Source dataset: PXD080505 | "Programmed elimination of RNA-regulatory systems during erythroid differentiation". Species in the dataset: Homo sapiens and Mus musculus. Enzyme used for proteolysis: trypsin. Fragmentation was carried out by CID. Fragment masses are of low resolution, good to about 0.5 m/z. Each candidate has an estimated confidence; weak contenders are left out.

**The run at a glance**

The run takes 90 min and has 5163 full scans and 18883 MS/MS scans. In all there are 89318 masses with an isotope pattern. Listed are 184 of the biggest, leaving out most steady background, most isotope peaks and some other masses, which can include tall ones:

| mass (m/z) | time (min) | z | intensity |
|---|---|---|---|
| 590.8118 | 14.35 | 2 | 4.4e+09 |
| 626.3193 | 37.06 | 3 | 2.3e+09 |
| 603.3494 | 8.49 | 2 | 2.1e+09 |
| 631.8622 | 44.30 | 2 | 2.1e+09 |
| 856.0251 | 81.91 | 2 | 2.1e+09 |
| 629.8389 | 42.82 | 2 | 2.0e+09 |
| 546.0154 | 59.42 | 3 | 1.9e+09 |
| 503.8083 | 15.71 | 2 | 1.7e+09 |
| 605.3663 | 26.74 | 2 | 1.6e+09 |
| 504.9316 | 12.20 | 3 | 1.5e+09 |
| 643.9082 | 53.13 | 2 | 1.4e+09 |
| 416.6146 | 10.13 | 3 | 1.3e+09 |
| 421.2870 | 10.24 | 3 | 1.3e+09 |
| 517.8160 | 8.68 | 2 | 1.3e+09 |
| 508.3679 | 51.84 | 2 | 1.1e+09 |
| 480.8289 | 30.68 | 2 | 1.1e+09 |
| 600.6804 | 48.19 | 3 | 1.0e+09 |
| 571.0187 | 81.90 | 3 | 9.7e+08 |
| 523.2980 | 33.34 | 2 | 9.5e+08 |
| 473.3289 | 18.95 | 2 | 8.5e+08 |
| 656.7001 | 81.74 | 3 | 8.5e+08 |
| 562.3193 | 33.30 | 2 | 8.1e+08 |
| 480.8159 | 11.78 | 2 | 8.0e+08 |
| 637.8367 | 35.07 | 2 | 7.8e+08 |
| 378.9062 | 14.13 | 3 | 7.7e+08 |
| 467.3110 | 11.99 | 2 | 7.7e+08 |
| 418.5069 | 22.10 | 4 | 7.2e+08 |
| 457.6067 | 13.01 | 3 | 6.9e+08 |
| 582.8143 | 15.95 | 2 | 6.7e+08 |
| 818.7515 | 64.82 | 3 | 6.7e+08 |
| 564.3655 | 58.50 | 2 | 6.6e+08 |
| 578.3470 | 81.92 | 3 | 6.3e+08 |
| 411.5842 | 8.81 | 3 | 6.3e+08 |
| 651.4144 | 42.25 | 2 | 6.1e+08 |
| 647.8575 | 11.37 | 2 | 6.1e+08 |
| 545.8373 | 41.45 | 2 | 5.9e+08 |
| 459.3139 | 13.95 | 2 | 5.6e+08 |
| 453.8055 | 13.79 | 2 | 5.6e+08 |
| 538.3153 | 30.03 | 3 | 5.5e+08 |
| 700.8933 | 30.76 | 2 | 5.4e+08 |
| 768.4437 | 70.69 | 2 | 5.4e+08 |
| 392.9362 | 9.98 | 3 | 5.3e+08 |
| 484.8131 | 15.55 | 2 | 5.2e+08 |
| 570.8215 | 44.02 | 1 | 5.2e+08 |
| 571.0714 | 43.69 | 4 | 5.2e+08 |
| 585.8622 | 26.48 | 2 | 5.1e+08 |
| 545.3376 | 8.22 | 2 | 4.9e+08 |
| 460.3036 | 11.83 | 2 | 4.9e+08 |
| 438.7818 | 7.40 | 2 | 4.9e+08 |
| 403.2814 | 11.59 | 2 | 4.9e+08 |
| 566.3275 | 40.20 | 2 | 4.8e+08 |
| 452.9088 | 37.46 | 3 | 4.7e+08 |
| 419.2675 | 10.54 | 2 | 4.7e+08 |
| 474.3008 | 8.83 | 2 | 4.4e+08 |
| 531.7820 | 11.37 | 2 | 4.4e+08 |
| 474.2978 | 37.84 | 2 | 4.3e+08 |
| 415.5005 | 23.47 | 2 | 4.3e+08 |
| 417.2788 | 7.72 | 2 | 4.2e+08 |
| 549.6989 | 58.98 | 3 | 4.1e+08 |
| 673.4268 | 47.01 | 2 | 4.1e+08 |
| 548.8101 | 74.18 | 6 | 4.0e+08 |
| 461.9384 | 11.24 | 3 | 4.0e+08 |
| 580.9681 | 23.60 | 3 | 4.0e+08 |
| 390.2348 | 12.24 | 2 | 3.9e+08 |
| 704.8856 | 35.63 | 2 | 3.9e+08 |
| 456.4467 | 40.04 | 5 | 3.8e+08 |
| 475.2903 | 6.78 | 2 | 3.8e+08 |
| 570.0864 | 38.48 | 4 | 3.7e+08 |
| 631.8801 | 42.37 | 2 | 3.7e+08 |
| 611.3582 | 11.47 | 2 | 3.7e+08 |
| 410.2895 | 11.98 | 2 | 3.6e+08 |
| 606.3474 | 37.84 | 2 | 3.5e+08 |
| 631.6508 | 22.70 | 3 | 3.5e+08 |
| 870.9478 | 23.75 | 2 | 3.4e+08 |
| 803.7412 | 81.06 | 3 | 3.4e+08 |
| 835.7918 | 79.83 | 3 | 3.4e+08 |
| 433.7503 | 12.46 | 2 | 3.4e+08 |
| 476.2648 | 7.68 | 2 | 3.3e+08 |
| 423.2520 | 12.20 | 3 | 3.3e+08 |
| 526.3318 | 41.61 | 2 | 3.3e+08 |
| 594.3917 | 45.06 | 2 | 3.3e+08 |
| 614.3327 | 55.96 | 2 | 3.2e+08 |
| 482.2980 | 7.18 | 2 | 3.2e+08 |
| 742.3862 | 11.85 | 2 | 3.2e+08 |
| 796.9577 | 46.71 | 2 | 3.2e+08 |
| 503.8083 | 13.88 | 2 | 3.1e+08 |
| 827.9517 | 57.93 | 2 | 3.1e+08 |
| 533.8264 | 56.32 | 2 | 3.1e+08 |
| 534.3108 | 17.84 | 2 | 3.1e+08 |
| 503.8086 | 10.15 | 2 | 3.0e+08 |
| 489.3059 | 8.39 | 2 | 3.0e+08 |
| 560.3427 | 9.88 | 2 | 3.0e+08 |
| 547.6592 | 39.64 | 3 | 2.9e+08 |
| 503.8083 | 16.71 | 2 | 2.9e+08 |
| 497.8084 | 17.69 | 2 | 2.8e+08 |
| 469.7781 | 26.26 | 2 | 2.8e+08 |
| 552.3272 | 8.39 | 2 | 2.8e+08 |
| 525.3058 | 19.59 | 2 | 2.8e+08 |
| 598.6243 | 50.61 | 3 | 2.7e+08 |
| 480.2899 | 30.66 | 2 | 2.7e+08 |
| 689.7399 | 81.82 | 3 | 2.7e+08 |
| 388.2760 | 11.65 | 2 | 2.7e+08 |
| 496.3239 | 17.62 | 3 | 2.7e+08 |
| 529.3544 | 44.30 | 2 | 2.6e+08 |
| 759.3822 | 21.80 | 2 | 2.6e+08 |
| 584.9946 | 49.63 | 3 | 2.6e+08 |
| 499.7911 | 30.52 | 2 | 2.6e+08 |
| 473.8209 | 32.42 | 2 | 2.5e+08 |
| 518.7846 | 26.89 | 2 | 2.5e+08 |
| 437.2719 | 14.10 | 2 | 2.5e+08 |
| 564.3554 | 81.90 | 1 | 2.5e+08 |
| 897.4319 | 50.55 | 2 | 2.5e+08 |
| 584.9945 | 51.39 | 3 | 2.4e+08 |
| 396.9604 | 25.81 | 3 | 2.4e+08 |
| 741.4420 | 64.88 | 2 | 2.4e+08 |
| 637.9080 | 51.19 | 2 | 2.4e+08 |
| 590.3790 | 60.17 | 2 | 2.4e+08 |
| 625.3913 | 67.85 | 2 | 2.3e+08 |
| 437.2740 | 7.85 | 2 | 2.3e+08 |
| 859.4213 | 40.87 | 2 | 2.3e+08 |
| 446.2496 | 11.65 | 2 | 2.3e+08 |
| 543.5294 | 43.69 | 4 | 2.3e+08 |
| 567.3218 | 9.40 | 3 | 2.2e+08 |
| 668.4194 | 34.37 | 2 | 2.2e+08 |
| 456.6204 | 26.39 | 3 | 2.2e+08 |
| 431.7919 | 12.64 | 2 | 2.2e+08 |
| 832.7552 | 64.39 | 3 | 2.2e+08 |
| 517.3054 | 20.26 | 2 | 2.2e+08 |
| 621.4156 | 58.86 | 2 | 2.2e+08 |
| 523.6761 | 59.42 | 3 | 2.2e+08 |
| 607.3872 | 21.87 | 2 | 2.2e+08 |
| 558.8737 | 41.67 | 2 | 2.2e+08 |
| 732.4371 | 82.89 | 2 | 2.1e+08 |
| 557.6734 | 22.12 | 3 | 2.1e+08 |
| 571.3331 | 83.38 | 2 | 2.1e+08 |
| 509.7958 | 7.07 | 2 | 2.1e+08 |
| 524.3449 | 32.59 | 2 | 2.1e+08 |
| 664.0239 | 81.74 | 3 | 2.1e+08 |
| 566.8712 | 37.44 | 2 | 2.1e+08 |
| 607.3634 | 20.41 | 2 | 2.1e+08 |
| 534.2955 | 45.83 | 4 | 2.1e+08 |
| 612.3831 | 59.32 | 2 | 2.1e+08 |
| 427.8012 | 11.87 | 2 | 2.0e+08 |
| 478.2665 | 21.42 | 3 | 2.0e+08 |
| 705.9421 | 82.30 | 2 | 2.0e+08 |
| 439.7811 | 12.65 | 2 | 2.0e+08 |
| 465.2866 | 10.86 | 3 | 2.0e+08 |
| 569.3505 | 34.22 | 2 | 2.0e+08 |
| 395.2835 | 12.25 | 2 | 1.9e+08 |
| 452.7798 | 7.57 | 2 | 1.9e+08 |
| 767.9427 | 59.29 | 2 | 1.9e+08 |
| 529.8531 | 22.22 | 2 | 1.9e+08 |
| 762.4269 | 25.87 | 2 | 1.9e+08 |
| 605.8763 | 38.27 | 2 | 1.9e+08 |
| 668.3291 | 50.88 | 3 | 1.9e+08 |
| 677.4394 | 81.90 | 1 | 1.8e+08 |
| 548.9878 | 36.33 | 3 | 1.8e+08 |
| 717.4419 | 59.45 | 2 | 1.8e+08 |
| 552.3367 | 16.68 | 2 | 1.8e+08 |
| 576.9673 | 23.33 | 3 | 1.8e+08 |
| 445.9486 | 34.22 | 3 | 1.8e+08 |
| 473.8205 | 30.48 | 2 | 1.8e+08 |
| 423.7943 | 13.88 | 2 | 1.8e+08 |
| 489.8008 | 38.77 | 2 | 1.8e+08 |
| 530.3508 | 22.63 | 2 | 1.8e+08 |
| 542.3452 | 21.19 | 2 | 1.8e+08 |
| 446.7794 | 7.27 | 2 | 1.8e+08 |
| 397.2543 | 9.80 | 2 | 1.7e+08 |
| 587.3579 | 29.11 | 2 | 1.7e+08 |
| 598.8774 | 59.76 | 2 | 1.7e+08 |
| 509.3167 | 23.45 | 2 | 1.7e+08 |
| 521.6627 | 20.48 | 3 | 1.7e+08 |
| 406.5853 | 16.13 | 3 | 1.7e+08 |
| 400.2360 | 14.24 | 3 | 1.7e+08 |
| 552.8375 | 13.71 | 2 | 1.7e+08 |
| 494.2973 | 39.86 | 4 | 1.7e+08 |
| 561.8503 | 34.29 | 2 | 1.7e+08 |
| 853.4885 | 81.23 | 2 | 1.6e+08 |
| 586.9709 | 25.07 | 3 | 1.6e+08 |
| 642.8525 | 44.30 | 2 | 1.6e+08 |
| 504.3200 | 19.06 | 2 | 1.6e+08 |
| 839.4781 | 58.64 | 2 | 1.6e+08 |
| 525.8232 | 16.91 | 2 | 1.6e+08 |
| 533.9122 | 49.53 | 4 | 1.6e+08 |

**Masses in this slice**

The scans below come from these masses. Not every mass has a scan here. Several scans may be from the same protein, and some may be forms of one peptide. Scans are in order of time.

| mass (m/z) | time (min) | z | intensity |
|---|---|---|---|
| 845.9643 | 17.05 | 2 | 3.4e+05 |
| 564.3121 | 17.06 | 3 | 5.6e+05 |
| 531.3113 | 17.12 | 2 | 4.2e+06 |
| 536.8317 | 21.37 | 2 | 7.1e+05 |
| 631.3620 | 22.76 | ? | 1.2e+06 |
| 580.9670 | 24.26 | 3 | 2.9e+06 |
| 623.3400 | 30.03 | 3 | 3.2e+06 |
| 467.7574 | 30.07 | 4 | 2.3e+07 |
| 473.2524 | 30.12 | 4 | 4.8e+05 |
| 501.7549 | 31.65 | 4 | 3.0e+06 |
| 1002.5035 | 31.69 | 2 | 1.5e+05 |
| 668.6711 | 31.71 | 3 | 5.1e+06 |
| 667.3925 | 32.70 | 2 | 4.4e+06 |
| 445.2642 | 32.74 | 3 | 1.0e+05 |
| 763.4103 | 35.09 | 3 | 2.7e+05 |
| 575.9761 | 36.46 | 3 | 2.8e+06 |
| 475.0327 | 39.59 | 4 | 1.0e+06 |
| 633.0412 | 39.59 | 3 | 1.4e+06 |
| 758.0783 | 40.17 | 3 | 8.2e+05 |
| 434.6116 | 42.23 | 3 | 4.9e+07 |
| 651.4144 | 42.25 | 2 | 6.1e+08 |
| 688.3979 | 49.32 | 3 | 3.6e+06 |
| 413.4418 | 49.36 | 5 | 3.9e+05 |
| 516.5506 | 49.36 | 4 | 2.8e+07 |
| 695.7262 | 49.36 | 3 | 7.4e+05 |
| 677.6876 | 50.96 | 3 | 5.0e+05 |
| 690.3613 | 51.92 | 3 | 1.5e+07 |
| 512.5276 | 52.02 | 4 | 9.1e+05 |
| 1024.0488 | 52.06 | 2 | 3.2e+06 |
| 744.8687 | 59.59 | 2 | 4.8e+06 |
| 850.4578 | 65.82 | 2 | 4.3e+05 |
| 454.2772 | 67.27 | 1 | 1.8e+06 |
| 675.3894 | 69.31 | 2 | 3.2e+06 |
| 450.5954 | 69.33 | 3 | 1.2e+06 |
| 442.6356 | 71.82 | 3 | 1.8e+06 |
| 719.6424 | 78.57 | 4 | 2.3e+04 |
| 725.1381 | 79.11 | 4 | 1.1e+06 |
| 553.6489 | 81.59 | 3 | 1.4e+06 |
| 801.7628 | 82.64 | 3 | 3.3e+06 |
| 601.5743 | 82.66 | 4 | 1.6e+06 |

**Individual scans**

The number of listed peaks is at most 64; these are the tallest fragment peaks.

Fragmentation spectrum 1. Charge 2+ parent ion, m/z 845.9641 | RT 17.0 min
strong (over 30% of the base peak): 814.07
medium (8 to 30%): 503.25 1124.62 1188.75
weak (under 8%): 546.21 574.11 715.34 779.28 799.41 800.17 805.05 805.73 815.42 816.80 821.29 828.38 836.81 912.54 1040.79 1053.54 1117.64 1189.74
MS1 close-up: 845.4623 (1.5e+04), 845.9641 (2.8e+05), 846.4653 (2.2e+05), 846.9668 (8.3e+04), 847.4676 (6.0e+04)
Annotated peaks:
y7	1117.64
y8 +A	1188.75
b3 +[TMT6plex]-SAD	503.25
b4 +A	574.11
b6 +PQ	799.41
b7 +I	912.54
parent-18^2+	836.81
y8 isotope	1189.74
Matches:
1. [TMT6plex]-SADAPQIQQM[Oxidation]K[TMT6plex] - very strong, 99%

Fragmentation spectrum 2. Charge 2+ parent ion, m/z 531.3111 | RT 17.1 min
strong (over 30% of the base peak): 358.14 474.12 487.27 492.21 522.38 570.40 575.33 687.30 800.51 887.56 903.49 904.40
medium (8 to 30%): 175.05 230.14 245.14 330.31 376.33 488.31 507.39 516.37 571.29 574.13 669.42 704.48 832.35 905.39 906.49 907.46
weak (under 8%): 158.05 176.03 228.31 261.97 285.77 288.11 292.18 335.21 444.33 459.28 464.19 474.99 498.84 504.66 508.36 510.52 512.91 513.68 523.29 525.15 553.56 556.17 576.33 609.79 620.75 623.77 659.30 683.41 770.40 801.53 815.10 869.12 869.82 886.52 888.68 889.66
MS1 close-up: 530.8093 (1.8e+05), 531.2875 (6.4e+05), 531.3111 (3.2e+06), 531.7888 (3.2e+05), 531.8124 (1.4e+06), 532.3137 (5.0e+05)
Annotated peaks:
y1 +R	175.05
y2 +S	261.97
y5 +SLL	575.33
y6 +E	704.48
b1 +[TMT6plex]-Q	358.14
b2 +E	487.27
b3 +S	574.13
b4 +L	687.30
b5 +L	800.51
b6 +S	887.56
y1-17	158.05
b3-18	556.17
b4-18	669.42
a1	330.31
a2	459.28
y2-17 or y4^2+	245.14
parent-18^2+	522.38
y5 isotope	576.33
b5 isotope	801.53
b6 isotope	888.68
Matches:
1. [TMT6plex]-QESLLSR - very strong, 99%

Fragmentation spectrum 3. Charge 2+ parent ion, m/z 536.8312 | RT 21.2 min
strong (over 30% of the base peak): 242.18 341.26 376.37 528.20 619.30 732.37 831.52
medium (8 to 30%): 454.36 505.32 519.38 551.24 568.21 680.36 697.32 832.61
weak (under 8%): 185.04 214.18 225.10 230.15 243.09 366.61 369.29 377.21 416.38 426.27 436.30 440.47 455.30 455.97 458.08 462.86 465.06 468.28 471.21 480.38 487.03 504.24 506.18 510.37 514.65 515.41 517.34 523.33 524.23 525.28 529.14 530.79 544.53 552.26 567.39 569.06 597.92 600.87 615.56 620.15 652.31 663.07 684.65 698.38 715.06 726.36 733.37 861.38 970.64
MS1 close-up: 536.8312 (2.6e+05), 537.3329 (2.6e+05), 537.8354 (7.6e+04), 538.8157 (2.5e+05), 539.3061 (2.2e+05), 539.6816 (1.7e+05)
Annotated peaks:
y1 +K[TMT6plex]	376.37
y2 +E	505.32
y3 +N	619.30
y4 +L	732.37
y5 +V	831.52
y5^2+	416.38
y6^2+ +Q	480.38
b2 +IQ	242.18
b3 +V	341.26
b4 +L	454.36
b5 +N	568.21
b6 +E	697.32
b2-17	225.10
b5-17	551.24
b6-17	680.36
a2	214.18
a4	426.27
parent-18^2+	528.20
y1 isotope	377.21
b4 isotope	455.30
y2 isotope	506.18
b5-17 isotope	552.26
b5 isotope	569.06
y3 isotope	620.15
b6 isotope	698.38
y4 isotope	733.37
y5 isotope	832.61
Matches:
1. IQVLNEK[TMT6plex] - very strong, 99%

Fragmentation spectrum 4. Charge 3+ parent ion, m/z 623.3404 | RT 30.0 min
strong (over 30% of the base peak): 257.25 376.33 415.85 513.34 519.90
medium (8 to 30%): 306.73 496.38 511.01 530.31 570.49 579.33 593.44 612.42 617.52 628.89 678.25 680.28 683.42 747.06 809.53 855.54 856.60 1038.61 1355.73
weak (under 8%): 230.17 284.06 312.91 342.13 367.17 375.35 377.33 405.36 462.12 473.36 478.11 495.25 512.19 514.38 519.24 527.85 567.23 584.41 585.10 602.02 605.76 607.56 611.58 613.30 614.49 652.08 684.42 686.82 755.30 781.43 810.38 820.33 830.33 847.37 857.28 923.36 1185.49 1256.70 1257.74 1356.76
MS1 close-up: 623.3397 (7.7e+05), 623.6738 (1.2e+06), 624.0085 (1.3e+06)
Annotated peaks:
y1 +K[TMT6plex]	376.33
y2 +H	513.34
y2^2+	257.25
y3 +V	612.42
y3^2+	306.73
y4 +A	683.42
y5^2+ +F	415.85
y6^2+ +D	473.36
y7^2+ +N	530.31
b1 +[TMT6plex]-H	367.17
b3 +EA	567.23
b5 +LE	809.53
b5^2+	405.36
b7 +ND	1038.61
b7^2+	519.90
b8 +F	1185.49
b8^2+	593.44
b9 +A	1256.70
b9^2+	628.89
b10 +V	1355.73
b11^2+ +H	747.06
b7-18^2+	511.01
b8-18^2+	584.41
b2 or y2-17	496.38
b10^2+ or y10-18^2+	678.25
parent-18^3+	617.52
y1 isotope	377.33
y2 isotope	514.38
y3 isotope	613.30
y4 isotope	684.42
b5 isotope	810.38
b9 isotope	1257.74
b10 isotope	1356.76
Matches:
1. [TMT6plex]-HEALENDFAVHK[TMT6plex] - very strong, 99%

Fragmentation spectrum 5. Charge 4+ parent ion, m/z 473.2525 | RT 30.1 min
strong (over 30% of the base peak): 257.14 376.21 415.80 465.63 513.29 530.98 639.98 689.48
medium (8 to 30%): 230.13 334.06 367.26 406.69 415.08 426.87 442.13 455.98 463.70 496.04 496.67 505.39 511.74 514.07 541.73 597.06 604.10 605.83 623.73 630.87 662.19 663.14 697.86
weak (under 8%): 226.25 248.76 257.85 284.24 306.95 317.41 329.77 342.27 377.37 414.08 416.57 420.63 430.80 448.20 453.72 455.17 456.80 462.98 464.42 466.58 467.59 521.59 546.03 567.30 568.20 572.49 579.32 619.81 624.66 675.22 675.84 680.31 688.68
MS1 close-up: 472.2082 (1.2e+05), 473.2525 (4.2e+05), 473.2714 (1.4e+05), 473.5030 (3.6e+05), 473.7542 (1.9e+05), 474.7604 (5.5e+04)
Compared with scan 4, this peptide measures about 21.98 Da heavier. The peaks in common include scan 4's b1, b3, y1, y2, y2^2+ and y5^2+. Shifted by that mass, divided by the ion's charge: scan 4's b7^2+ to 530.98, b8^2+ to 604.10, b9^2+ to 639.98, y7^2+ to 541.73.
Annotated peaks:
y1 +K[TMT6plex]	376.21
y2 +H	513.29
y2^2+	257.14
y5^2+ +FAV	415.80
y7^2+ +ND[Cation:Na]	541.73
y8^2+ +E	605.83
y9^3+ +L	442.13
y10^2+ +A	697.86
y10^3+	465.63
b1 +[TMT6plex]-H	367.26
b3 +EA	567.30
b7^2+	530.98
b8^2+ +F	604.10
b9^2+ +A	639.98
b10^2+ +V	689.48
b9-18^2+	630.87
y9^2+ or b4-18	662.19
y1 isotope	377.37
Matches:
1. [TMT6plex]-HEALENDFAVHK[TMT6plex] with a sodium ion in place of a proton (+21.982 Da) (unlocalised) - strong, 90%

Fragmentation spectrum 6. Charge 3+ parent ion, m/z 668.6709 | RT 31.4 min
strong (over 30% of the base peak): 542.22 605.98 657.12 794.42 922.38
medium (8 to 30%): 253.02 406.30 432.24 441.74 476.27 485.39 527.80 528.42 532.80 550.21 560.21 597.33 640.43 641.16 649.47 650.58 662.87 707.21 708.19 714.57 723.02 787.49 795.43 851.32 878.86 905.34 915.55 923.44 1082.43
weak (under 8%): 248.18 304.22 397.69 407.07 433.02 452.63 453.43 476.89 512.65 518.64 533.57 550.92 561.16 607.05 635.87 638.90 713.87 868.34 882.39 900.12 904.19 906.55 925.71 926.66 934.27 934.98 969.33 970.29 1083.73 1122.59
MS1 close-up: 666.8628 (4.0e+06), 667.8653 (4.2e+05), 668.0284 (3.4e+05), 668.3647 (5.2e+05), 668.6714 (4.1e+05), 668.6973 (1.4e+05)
Annotated peaks:
y2 +ER	304.22
y3 +Q	432.24
y4 +Q	560.21
y5 +F	707.21
y6 +S	794.42
y7 +Q	922.38
y9 +SL	1122.59
b5^2+	406.30
b6 +A	882.39
b6^2+	441.74
b7 +S	969.33
b7^2+	485.39
b8 +L	1082.43
b8^2+	542.22
b9^2+ +Q	605.98
b10^2+ +S	649.47
b11^2+ +F	723.02
b13^2+ +QQ	851.32
b14^2+ +E	915.55
y7-17	905.34
b7-18^2+	476.27
b8-18^2+	532.80
b10-18^2+	640.43
parent-18^3+	662.87
y4 isotope	561.16
y5 isotope	708.19
y6 isotope	795.43
y7 isotope	923.44
b7 isotope	970.29
Matches:
1. [TMT6plex]-HDTLDASLQSFQQER - very strong, 99%

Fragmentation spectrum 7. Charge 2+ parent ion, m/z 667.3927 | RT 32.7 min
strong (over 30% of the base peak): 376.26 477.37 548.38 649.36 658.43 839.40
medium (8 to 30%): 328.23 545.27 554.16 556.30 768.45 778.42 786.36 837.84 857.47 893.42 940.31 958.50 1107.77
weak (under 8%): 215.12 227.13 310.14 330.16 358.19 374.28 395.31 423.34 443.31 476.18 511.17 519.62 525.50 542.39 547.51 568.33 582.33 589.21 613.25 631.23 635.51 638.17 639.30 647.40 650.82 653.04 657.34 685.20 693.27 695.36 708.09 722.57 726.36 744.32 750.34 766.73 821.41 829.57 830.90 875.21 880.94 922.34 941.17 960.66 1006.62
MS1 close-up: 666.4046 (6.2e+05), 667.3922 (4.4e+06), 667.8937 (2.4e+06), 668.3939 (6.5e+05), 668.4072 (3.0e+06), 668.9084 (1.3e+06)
Annotated peaks:
y1 +K[TMT6plex]	376.26
y2 +T	477.37
y3 +A	548.38
y4 +T	649.36
y5 +E	778.42
y6 +D	893.42
y7 +L	1006.62
y8 +T	1107.77
y8^2+	554.16
b2 +II	227.13
b3 +T	328.23
b5 +LD	556.30
b7 +ET	786.36
b8 +A	857.47
b9 +T	958.50
y1-18	358.19
y8-18^2+	545.27
b3-18	310.14
b4-18	423.34
b7-18	768.45
b8-18	839.40
a6	657.34
parent-18^2+	658.43
Matches:
1. IITLDETATK[TMT6plex] - very strong, 99%

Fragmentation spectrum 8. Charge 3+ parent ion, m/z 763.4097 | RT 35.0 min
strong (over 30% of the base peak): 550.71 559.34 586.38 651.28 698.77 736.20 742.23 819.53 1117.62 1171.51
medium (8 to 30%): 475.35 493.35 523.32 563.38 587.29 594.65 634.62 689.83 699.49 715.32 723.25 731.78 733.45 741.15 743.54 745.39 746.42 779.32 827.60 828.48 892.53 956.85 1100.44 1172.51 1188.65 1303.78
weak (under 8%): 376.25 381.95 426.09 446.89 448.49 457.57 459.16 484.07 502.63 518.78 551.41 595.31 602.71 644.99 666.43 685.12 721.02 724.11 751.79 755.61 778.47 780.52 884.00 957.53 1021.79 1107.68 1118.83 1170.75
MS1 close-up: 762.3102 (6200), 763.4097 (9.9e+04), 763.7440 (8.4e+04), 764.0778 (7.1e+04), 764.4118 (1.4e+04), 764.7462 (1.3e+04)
Against scan 1, the neutral mass is about 597.29 Da heavier. Recurring here: scan 1's y7 and y8. Shifted by that mass: scan 1's b3 to 1100.44 (b8 here), b4 to 1171.51 (b9 here).
Annotated peaks:
y1 +K[TMT6plex]	376.25
y2 +M[Oxidation]	523.32
y3 +Q	651.28
y4 +Q	779.32
y5 +I	892.53
y5^2+	446.89
y7 +PQ	1117.62
y7^2+	559.34
y8 +A	1188.65
y8^2+	595.31
y9 +D	1303.78
y11^2+ +SA	731.78
b7^2+	493.35
b8 +D	1100.44
b8^2+	550.71
b9 +A	1171.51
b9^2+	586.38
b10^2+ +P	634.62
b11^2+ +Q	698.77
b12^2+ +I	755.61
b13^2+ +Q	819.53
b15^2+ +QM[Oxidation]	956.85
b11-18^2+	689.83
b9 isotope	1172.51
Matches:
1. [TMT6plex]-LM[Oxidation]ISHSADAPQIQQM[Oxidation]K[TMT6plex] - very strong, 98%

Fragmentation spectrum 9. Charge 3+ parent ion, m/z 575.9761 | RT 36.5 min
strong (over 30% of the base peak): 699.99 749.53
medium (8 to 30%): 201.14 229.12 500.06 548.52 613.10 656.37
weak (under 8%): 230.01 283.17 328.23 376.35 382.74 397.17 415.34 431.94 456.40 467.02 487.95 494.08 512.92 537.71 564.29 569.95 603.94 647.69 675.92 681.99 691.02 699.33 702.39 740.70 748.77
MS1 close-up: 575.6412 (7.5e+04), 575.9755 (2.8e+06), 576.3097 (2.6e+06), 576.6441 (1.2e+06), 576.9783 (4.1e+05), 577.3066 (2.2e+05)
Annotated peaks:
y4^2+	382.74
y5^2+ +F	456.40
y6^2+ +L	512.92
y7^2+ +A	548.52
y8^2+ +E	613.10
y9^2+ +S	656.37
y10^2+ +S	699.99
y11^2+ +V	749.53
y11^3+	500.06
b2 +DL	229.12
b3 +V	328.23
b4 +S	415.34
b7 +SEA	702.39
b12^2+	675.92
y10-18^2+	691.02
a2	201.14
Matches:
1. DLVSSEALFHNHK[TMT6plex] - very strong, 99%

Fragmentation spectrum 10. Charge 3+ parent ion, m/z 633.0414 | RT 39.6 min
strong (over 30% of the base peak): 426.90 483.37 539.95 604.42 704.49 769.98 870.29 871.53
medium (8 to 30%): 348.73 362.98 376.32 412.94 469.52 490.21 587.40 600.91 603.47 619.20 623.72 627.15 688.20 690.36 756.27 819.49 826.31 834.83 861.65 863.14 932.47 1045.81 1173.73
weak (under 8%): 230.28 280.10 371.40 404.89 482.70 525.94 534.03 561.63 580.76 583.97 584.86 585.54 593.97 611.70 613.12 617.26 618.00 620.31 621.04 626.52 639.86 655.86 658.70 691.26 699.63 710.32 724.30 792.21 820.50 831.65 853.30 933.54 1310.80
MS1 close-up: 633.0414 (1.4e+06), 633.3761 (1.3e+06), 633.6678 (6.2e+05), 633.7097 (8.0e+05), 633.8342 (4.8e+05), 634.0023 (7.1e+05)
Annotated peaks:
y4	490.21
y5 +E	619.20
y6 +A	690.36
y7 +E	819.49
y8 +L	932.47
y10 +QL	1173.73
y11 +H	1310.80
y11^2+	655.86
b2 +[TMT6plex]-K[TMT6plex]H	724.30
b2^2+	362.98
b4^2+ +QL	483.37
b5^2+ +L	539.95
b6^2+ +E	604.42
b7^2+ +A	639.86
b8^2+ +E	704.49
b9^2+ +M	769.98
b10^2+ +L	826.31
b3^2+ or b7^3+	426.90
b1 or y10^2+	587.40
parent-18^3+	627.15
y5 isotope	620.31
y6 isotope	691.26
y7 isotope	820.50
y8 isotope	933.54
Matches:
1. [TMT6plex]-K[TMT6plex]HQLLEAEMLAR - very strong, 99%

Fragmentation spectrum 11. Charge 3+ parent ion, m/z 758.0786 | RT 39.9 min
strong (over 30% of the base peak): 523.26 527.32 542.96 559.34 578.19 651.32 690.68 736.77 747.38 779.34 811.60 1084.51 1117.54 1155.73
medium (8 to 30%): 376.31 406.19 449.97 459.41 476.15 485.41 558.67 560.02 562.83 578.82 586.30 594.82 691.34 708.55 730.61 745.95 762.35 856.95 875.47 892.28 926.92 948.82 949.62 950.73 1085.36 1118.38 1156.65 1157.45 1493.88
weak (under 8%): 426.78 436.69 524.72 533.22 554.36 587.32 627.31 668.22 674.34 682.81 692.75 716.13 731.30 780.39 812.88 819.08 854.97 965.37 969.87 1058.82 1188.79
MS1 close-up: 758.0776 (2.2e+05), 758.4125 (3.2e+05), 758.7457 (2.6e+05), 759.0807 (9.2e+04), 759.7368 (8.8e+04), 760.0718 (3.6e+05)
Against scan 8, the neutral mass is about 15.99 Da lighter. Recurring here: that scan's y1, y2, y3, y4, y7, y8, y8^2+ and y11^2+. Shifted by that mass, divided by the ion's charge: that scan's b7^2+ to 485.41, b8 to 1084.51, b8^2+ to 542.96, b9^2+ to 578.19, b11^2+ to 690.68.
Annotated peaks:
y1 +K[TMT6plex]	376.31
y2 +M[Oxidation]	523.26
y3 +Q	651.32
y4 +Q	779.34
y7 +PQI	1117.54
y8 +A	1188.79
y8^2+	594.82
y11^2+ +SAD	731.30
y13^3+ +SH	562.83
y15^2+ +MI	965.37
b4	674.34
b5^2+ +H	406.19
b6^2+ +S	449.97
b7^2+ +A	485.41
b8 +D	1084.51
b8^2+	542.96
b9^2+ +A	578.19
b10^2+ +P	627.31
b11^2+ +Q	690.68
b12 +I	1493.88
b12^2+	747.38
b13^2+ +Q	811.60
b15^2+ +QM[Oxidation]	948.82
y4-17	762.35
a3	559.34
b14^2+ or y5-17	875.47
y4 isotope	780.39
b8 isotope	1085.36
y7 isotope	1118.38
Matches:
1. [TMT6plex]-LMISHSADAPQIQQM[Oxidation]K[TMT6plex] - very strong, 99%

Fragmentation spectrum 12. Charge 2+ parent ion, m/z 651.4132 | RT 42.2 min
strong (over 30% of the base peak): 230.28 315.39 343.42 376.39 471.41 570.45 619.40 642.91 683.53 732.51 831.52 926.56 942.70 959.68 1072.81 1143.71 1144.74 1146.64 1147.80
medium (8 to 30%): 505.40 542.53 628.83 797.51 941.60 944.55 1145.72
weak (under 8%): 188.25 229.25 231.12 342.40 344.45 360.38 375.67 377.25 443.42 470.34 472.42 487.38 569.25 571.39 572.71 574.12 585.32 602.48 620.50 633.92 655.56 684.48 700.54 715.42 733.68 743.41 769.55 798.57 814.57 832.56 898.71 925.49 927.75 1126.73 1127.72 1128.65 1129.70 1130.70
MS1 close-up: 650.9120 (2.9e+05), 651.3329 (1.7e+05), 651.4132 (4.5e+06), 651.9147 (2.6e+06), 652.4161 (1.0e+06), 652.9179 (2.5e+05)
Relative to scan 3, the neutral mass is about 229.16 Da heavier. Recurring here: that scan's y1, y2, y3, y4 and y5. Shifted by that mass: that scan's b2 to 471.41, b3 to 570.45, b4 to 683.53, b5 to 797.51, b6 to 926.56.
Annotated peaks:
y1 +K[TMT6plex]	376.39
y2 +E	505.40
y3 +N	619.40
y4 +L	732.51
y5 +V	831.52
y6 +Q	959.68
b1 +[TMT6plex]-I	343.42
b2 +Q	471.41
b3 +V	570.45
b4 +L	683.53
b5 +N	797.51
b6 +E	926.56
y2-18	487.38
y3-17	602.48
y5-17	814.57
y6-18	941.60
a1	315.39
a2	443.42
a3	542.53
a4	655.56
a6	898.71
y1 isotope	377.25
b2 isotope	472.42
b3 isotope	571.39
y3 isotope	620.50
b4 isotope	684.48
y4 isotope	733.68
b5 isotope	798.57
y5 isotope	832.56
b6 isotope	927.75
Matches:
1. [TMT6plex]-IQVLNEK[TMT6plex] - very strong, 99%

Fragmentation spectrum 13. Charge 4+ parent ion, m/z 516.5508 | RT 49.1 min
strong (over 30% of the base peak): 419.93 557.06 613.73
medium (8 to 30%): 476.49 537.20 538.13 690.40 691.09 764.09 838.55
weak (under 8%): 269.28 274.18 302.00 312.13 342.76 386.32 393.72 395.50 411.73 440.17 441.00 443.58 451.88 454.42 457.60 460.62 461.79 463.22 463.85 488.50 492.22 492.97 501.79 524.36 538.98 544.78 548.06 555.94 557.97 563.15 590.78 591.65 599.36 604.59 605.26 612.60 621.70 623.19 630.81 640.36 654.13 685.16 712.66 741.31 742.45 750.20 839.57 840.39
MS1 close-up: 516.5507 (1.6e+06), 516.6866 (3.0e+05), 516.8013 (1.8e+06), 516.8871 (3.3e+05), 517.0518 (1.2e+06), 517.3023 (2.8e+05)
Annotated peaks:
y2 +HR	312.13
y3 +Q	440.17
y4 +P	537.20
y4^2+	269.28
y5^2+ +F	342.76
y6 +G	741.31
y7 +P	838.55
y7^2+	419.93
y8^2+ +L	476.49
b3^2+ +[TMT6plex]-K[TMT6plex]LA	386.32
b5^2+ +PD	492.22
b6^2+ +E	557.06
b7^2+ +L	613.73
b9^2+ +PG	690.40
b10^2+ +F	764.09
y4 isotope	538.13
y6 isotope	742.45
y7 isotope	839.57
Matches:
1. [TMT6plex]-K[TMT6plex]LAPDELPGFPQHR - very strong, 99%

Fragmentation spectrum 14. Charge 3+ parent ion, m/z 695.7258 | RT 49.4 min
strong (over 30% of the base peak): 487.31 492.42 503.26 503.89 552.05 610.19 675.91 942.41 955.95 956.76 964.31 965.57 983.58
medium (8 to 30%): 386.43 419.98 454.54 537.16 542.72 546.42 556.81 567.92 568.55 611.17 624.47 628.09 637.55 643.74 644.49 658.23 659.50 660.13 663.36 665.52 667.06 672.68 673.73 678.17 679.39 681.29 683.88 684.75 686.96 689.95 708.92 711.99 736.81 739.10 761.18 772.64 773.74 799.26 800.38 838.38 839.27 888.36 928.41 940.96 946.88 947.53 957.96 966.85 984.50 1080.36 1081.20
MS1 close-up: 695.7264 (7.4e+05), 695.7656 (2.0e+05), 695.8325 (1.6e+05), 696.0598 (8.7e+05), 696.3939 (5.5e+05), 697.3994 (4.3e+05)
Against scan 13, the neutral mass is about 21.98 Da heavier. The peaks in common include that scan's b3^2+, b5^2+, y4, y7 and y7^2+. Moved by the same mass, divided by the ion's charge: that scan's b6^2+ to 567.92, b7^2+ to 624.47.
Annotated peaks:
y4	537.16
y7 +PGF	838.38
y7^2+	419.98
y9^2+ +E[Cation:Na]L	552.05
b3^2+ +[TMT6plex]-K[TMT6plex]LA	386.43
b5 +PD	983.58
b5^2+	492.42
b6^2+ +E[Cation:Na]	567.92
b7^2+ +L	624.47
b13^2+	955.95
b5-18	965.57
parent-18^3+	689.95
y7 isotope	839.27
b5 isotope	984.50
Matches:
1. [TMT6plex]-K[TMT6plex]LAPDELPGFPQHR plus a sodium ion in place of a proton (+21.982 Da), site not determined - strong, 90%

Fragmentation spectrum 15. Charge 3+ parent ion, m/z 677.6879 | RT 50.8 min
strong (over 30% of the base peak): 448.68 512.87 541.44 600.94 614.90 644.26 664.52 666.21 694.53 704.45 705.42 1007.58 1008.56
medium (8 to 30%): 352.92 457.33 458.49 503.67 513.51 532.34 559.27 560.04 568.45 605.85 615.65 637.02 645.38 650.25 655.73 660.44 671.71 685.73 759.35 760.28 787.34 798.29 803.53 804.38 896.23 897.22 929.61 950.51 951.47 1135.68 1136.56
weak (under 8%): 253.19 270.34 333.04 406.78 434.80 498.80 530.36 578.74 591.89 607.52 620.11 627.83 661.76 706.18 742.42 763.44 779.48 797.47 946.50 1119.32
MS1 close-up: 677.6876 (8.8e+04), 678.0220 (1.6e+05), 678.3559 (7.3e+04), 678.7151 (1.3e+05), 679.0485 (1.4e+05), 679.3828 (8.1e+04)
Annotated peaks:
y5	607.52
y6 +P	704.45
y6^2+	352.92
y7 +V	803.53
y8 +F	950.51
y9 +G	1007.58
y10 +Q	1135.68
y11^2+ +H	637.02
y12^2+ +D	694.53
y14^2+ +AD	787.34
b4	644.26
b5 +D	759.35
b6 +H	896.23
b6^2+	448.68
b7^2+ +Q	512.87
b8^2+ +G	541.44
b9^2+ +F	614.90
b10^2+ +V	664.52
b13^2+ +PAV	798.29
b8-18^2+	532.34
b9-18^2+	605.85
y10^2+ or y15^3+	568.45
parent-18^3+	671.71
b4 isotope	645.38
y6 isotope	705.42
b6 isotope	897.22
y8 isotope	951.47
Matches:
1. [TMT6plex]-VEADDHQGFVPAVYVR - very strong, 99%

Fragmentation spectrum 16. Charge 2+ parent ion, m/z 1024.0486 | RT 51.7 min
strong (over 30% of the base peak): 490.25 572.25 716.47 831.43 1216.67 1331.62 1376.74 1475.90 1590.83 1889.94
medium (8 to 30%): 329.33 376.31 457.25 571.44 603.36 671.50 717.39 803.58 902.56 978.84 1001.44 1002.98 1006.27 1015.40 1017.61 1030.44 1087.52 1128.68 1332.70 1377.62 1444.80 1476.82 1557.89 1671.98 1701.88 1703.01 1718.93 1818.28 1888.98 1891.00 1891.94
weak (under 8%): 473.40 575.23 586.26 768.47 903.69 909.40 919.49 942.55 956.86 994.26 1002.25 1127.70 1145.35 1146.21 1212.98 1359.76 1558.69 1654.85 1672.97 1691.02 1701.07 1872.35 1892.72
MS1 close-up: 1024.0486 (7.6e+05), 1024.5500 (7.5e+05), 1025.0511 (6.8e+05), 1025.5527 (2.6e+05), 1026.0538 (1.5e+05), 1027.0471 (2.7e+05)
Annotated peaks:
y1 +K[TMT6plex]	376.31
y2 +N	490.25
y3 +L	603.36
y4 +I	716.47
y7 +GED	1017.61
y9 +AQ	1216.67
y10 +C[Carbamidomethyl]	1376.74
y11 +V	1475.90
y12 +D	1590.83
y13 +Q	1718.93
b1 +[TMT6plex]-V	329.33
b2 +Q	457.25
b3 +D	572.25
b4 +V	671.50
b6 +C[Carbamidomethyl]A	902.56
b7 +Q	1030.44
b8 +G	1087.52
b10 +ED	1331.62
b11 +I	1444.80
b12 +L	1557.89
b13 +N	1671.98
y2-17	473.40
y3-17	586.26
y6-18	942.55
y8-18	1127.70
y8-17	1128.68
y10-17	1359.76
y13-18	1701.07
y13-17	1701.88
b13-17	1654.85
a5	803.58
b5 or y5	831.43
parent-18^2+	1015.40
y4 isotope	717.39
b6 isotope	903.69
b10 isotope	1332.70
y10 isotope	1377.62
y11 isotope	1476.82
b13 isotope	1672.97
y13-17 isotope	1703.01
Matches:
1. [TMT6plex]-VQDVC[Carbamidomethyl]AQGEDILNK[TMT6plex] - very strong, 99%

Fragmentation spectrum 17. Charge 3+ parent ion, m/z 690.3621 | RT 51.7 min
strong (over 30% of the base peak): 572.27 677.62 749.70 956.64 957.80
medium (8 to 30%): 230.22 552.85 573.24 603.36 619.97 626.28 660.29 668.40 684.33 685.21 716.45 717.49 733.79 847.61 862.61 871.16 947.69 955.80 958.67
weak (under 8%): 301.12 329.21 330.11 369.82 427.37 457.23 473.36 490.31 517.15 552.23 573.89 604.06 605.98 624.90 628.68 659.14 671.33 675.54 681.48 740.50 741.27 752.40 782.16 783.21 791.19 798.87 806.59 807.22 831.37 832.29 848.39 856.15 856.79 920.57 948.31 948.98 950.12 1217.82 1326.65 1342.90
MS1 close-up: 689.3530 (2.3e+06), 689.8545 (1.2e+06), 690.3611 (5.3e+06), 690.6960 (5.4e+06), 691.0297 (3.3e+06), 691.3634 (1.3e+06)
Relative to scan 16, this peptide measures about 21.98 Da heavier. Recurring here: scan 16's b1, b2, b3, b4, y2, y3 and y4.
Annotated peaks:
y2 +NK[TMT6plex]	490.31
y3 +L	603.36
y4 +I	716.45
y11^2+	749.70
y13^2+ +QD	871.16
b1 +[TMT6plex]-V	329.21
b2 +Q	457.23
b3 +D	572.27
b4 +V	671.33
b10^2+	677.62
b11^2+ +I	733.79
b13^2+ +LN	847.61
b10-18^2+	668.40
a1	301.12
y9^2+ or b9^2+	619.97
parent-18^3+	684.33
b3 isotope	573.24
y4 isotope	717.49
Matches:
1. [TMT6plex]-VQDVC[Carbamidomethyl]AQGEDILNK[TMT6plex] + a sodium ion in place of a proton (+21.982 Da) (site open) - strong, 90%

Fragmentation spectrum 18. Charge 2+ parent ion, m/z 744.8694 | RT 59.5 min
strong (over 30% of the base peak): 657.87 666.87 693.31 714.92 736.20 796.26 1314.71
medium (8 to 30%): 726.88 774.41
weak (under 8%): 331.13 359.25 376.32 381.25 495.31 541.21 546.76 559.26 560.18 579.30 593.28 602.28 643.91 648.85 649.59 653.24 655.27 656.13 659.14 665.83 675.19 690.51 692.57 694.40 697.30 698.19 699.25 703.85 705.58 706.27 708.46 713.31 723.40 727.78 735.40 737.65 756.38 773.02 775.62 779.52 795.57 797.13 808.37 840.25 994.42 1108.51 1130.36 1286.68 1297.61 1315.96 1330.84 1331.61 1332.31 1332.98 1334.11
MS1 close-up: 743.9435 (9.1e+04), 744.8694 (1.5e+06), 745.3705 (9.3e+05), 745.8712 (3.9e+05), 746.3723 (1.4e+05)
Annotated peaks:
y5	693.31
y6 +D	808.37
y8 +NW	1108.51
b1 +[TMT6plex]-E[Cation:Na]	381.25
b2 +N	495.31
b4 +WD	796.26
b8	1314.71
a3	653.24
a8	1286.68
parent-18^2+	736.20
y5 isotope	694.40
b4 isotope	797.13
Matches:
1. [TMT6plex]-ENWDYLLER, carrying a sodium ion in place of a proton (+21.982 Da) at an undetermined site - strong, 90%

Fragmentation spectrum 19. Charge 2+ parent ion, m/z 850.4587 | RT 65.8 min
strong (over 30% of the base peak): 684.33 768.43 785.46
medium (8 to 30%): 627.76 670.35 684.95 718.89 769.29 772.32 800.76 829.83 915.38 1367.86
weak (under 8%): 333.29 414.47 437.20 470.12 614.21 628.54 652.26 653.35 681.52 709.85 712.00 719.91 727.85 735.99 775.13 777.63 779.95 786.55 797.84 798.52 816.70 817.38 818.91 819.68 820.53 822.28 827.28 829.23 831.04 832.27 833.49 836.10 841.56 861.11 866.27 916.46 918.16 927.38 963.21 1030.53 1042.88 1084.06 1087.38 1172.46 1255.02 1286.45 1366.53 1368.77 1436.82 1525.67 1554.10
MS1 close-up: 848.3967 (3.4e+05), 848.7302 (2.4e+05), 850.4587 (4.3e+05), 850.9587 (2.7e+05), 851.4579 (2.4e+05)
Annotated peaks:
y3 +SVQ	333.29
y9	915.38
y10 +D	1030.53
b2 +[TMT6plex]-AL	414.47
b5 +NAA	670.35
b6 +D	785.46
b12	1367.86
b6-17	768.43
b13-18	1436.82
parent-18^2+	841.56
b6-17 isotope	769.29
b6 isotope	786.55
y9 isotope	916.46
b12 isotope	1368.77
Matches:
1. [TMT6plex]-ALNAADPGSDLLSVQ - very strong, 99%

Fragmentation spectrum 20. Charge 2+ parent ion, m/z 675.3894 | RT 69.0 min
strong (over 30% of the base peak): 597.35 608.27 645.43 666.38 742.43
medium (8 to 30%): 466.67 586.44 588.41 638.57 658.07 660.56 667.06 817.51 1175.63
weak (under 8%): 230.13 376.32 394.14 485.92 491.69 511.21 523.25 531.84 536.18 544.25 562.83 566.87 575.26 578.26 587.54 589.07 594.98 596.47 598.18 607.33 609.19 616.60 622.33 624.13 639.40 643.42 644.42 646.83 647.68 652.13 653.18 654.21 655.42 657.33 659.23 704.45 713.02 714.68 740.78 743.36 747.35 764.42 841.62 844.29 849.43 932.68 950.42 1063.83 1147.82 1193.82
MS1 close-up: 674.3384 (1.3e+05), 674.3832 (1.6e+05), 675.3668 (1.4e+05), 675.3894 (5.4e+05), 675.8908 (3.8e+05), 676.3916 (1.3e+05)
Annotated peaks:
y5	643.42
y6 +V	742.43
y8 +AD[Cation:Na]	950.42
b4	608.27
b9	1175.63
y8-18^2+	466.67
b6-18	817.51
parent-18^2+	666.38
b4 isotope	609.19
y6 isotope	743.36
Matches:
1. [TMT6plex]-GLADVQNLLR, carrying a sodium ion in place of a proton (+21.982 Da) at an undetermined site - strong, 90%

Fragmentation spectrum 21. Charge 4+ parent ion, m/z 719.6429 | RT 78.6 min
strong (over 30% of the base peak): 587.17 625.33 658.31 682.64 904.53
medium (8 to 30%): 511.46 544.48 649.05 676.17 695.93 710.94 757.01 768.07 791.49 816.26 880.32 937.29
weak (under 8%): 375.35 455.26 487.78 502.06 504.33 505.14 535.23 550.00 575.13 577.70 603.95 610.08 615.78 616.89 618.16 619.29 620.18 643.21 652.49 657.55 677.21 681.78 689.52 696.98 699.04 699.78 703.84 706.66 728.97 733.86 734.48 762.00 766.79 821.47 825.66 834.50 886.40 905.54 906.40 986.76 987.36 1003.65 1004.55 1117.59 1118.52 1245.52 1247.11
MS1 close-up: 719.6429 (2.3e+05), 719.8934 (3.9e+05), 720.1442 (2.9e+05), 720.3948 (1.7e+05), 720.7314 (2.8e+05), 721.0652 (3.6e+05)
Annotated peaks:
y3 +SLR	375.35
y4 +E	504.33
y6 +TA	676.17
y7 +D	791.49
y8 +L	904.53
y9 +V	1003.65
y10 +N	1117.59
y14^2+	757.01
y15^2+ +E	821.47
b10^2+	682.64
b12^3+ +PA	511.46
b13^2+ +V	816.26
b13^3+	544.48
b14^2+ +Q	880.32
b14^3+	587.17
b15^2+ +N	937.29
b15^3+	625.33
b16^3+ +V	658.31
b17^3+ +L	695.93
b19^3+ +DT	768.07
y6 isotope	677.21
y8 isotope	905.54
y9 isotope	1004.55
Matches:
1. [TMT6plex]-RLEGELVAHEPAVQNVLDTAESLR - very strong, 99%

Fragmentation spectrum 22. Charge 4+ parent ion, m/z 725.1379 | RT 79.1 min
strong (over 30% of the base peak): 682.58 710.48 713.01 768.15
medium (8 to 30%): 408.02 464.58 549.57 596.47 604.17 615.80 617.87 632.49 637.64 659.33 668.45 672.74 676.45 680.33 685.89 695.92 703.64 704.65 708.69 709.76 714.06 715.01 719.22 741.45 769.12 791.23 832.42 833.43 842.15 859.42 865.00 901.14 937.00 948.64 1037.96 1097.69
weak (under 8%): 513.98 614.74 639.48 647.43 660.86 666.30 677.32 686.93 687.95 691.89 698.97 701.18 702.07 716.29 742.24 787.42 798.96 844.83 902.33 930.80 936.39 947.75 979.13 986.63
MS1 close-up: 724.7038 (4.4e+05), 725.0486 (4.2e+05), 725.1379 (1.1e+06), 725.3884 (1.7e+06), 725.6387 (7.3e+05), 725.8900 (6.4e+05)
Annotated peaks: no ion series assigned
Matches: not identified

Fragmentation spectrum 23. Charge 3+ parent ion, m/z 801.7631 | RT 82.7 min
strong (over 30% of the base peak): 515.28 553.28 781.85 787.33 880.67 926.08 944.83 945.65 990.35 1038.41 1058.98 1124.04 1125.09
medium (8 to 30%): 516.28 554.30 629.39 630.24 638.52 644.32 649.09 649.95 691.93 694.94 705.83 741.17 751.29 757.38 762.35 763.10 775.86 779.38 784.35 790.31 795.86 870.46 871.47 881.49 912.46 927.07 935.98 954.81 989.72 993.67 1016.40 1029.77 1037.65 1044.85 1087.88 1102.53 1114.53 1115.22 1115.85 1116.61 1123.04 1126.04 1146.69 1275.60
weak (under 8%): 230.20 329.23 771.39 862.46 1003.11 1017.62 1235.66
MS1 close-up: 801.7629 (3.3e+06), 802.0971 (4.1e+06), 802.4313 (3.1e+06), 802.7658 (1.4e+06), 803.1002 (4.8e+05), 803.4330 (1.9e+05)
Annotated peaks:
y5	553.28
y7 +PE	779.38
y11^2+	629.39
y15^2+	880.67
y16^2+ +E	944.83
y18^2+ +AD	1038.41
b1 +[TMT6plex]-V	329.23
b3 +AD	515.28
b4 +E	644.32
b5 +L	757.38
b6 +L	870.46
b8 +FE	1146.69
b10^2+ +E[Cation:Na]L	705.83
b14^2+	926.08
b15^2+ +G	954.81
b16^2+ +A	990.35
b17^2+ +H	1058.98
b18^2+ +I	1115.22
y8-18	862.46
y16-18^2+	935.98
b11^2+ or y7-17	762.35
y9 or y17-18^2+	993.67
parent-18^3+	795.86
b3 isotope	516.28
y5 isotope	554.30
b6 isotope	871.47
Matches:
1. [TMT6plex]-VADELLFEELLTPEGAHIR and a sodium ion in place of a proton (+21.982 Da), position not fixed by the fragments - strong, 90%

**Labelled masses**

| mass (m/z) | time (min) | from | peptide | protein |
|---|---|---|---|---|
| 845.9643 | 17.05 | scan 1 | [TMT6plex]-SADAPQIQQM[Oxidation]K[TMT6plex] | Spta1 |
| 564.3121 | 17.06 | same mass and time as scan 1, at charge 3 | [TMT6plex]-SADAPQIQQM[Oxidation]K[TMT6plex] | Spta1 |
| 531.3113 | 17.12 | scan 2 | [TMT6plex]-QESLLSR | Spta1 (or a close relative) |
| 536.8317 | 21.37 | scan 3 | IQVLNEK[TMT6plex] | Spta1 |
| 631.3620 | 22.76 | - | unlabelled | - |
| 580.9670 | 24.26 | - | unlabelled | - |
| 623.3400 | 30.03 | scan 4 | [TMT6plex]-HEALENDFAVHK[TMT6plex] | Spta1 |
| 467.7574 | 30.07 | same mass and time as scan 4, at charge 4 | [TMT6plex]-HEALENDFAVHK[TMT6plex] | Spta1 |
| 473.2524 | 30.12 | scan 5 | [TMT6plex]-HEALENDFAVHK[TMT6plex], carrying a sodium ion in place of a proton (+21.982 Da) at an undetermined site | Spta1 |
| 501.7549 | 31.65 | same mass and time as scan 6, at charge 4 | [TMT6plex]-HDTLDASLQSFQQER | Spta1 |
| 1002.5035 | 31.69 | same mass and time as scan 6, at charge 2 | [TMT6plex]-HDTLDASLQSFQQER | Spta1 |
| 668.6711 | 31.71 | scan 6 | [TMT6plex]-HDTLDASLQSFQQER | Spta1 |
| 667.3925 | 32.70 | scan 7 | IITLDETATK[TMT6plex] | Spta1 |
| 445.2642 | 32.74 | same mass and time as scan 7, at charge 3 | IITLDETATK[TMT6plex] | Spta1 |
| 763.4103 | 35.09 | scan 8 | [TMT6plex]-LM[Oxidation]ISHSADAPQIQQM[Oxidation]K[TMT6plex] | Spta1 |
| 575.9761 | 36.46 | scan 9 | DLVSSEALFHNHK[TMT6plex] | Spta1 |
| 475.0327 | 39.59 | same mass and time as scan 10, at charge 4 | [TMT6plex]-K[TMT6plex]HQLLEAEMLAR | Spta1 |
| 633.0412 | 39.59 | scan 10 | [TMT6plex]-K[TMT6plex]HQLLEAEMLAR | Spta1 |
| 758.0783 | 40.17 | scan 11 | [TMT6plex]-LMISHSADAPQIQQM[Oxidation]K[TMT6plex] | Spta1 |
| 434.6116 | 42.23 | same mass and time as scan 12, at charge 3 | [TMT6plex]-IQVLNEK[TMT6plex] | Spta1 |
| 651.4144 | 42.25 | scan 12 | [TMT6plex]-IQVLNEK[TMT6plex] | Spta1 |
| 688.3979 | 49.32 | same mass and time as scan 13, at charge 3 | [TMT6plex]-K[TMT6plex]LAPDELPGFPQHR | Spta1 |
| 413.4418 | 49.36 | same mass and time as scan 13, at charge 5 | [TMT6plex]-K[TMT6plex]LAPDELPGFPQHR | Spta1 |
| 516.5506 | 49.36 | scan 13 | [TMT6plex]-K[TMT6plex]LAPDELPGFPQHR | Spta1 |
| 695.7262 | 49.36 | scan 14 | [TMT6plex]-K[TMT6plex]LAPDELPGFPQHR plus a sodium ion in place of a proton (+21.982 Da), site not determined | Spta1 |
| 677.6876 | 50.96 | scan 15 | [TMT6plex]-VEADDHQGFVPAVYVR | Spta1 |
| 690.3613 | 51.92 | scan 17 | [TMT6plex]-VQDVC[Carbamidomethyl]AQGEDILNK[TMT6plex] + a sodium ion in place of a proton (+21.982 Da) (site open) | Spta1 |
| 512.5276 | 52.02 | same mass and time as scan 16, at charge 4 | [TMT6plex]-VQDVC[Carbamidomethyl]AQGEDILNK[TMT6plex] | Spta1 |
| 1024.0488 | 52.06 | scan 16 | [TMT6plex]-VQDVC[Carbamidomethyl]AQGEDILNK[TMT6plex] | Spta1 |
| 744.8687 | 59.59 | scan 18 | [TMT6plex]-ENWDYLLER + a sodium ion in place of a proton (+21.982 Da) (site open) | Spta1 |
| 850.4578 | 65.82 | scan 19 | [TMT6plex]-ALNAADPGSDLLSVQ | Spta1 |
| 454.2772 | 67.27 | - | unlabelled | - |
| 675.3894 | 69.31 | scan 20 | [TMT6plex]-GLADVQNLLR with a sodium ion in place of a proton (+21.982 Da); the site is not settled | Spta1 |
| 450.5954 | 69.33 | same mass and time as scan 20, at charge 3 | [TMT6plex]-GLADVQNLLR, carrying a sodium ion in place of a proton (+21.982 Da) at an undetermined site | Spta1 |
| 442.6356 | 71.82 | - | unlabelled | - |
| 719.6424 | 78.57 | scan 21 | [TMT6plex]-RLEGELVAHEPAVQNVLDTAESLR | Spta1 |
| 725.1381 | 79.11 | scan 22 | unlabelled | - |
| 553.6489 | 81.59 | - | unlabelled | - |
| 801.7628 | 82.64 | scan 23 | [TMT6plex]-VADELLFEELLTPEGAHIR with a sodium ion in place of a proton (+21.982 Da); the site is not settled | Spta1 |
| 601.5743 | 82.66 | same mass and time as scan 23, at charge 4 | [TMT6plex]-VADELLFEELLTPEGAHIR + a sodium ion in place of a proton (+21.982 Da) (site open) | Spta1 |

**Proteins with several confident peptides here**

- Scans 1, 2, 3, 4, 5, 6, 7, 8, 9, 10, 11, 12, 13, 14, 15, 16, 17, 18, 19, 20, 21 and 23: 17 peptides of Spectrin alpha chain, erythrocytic 1 (Spta1, P08032). These scans cover residues 293-305, 328-343, 530-539, 716-725, 766-772, 1015-1044, 1138-1156, 1203-1217, 1585-1593, 1646-1657, 1755-1778, 1859-1870, 1873-1886, 1899-1905 and 1966-1980 of its 2415 residues. 1 of the peptides could also come from a close relative.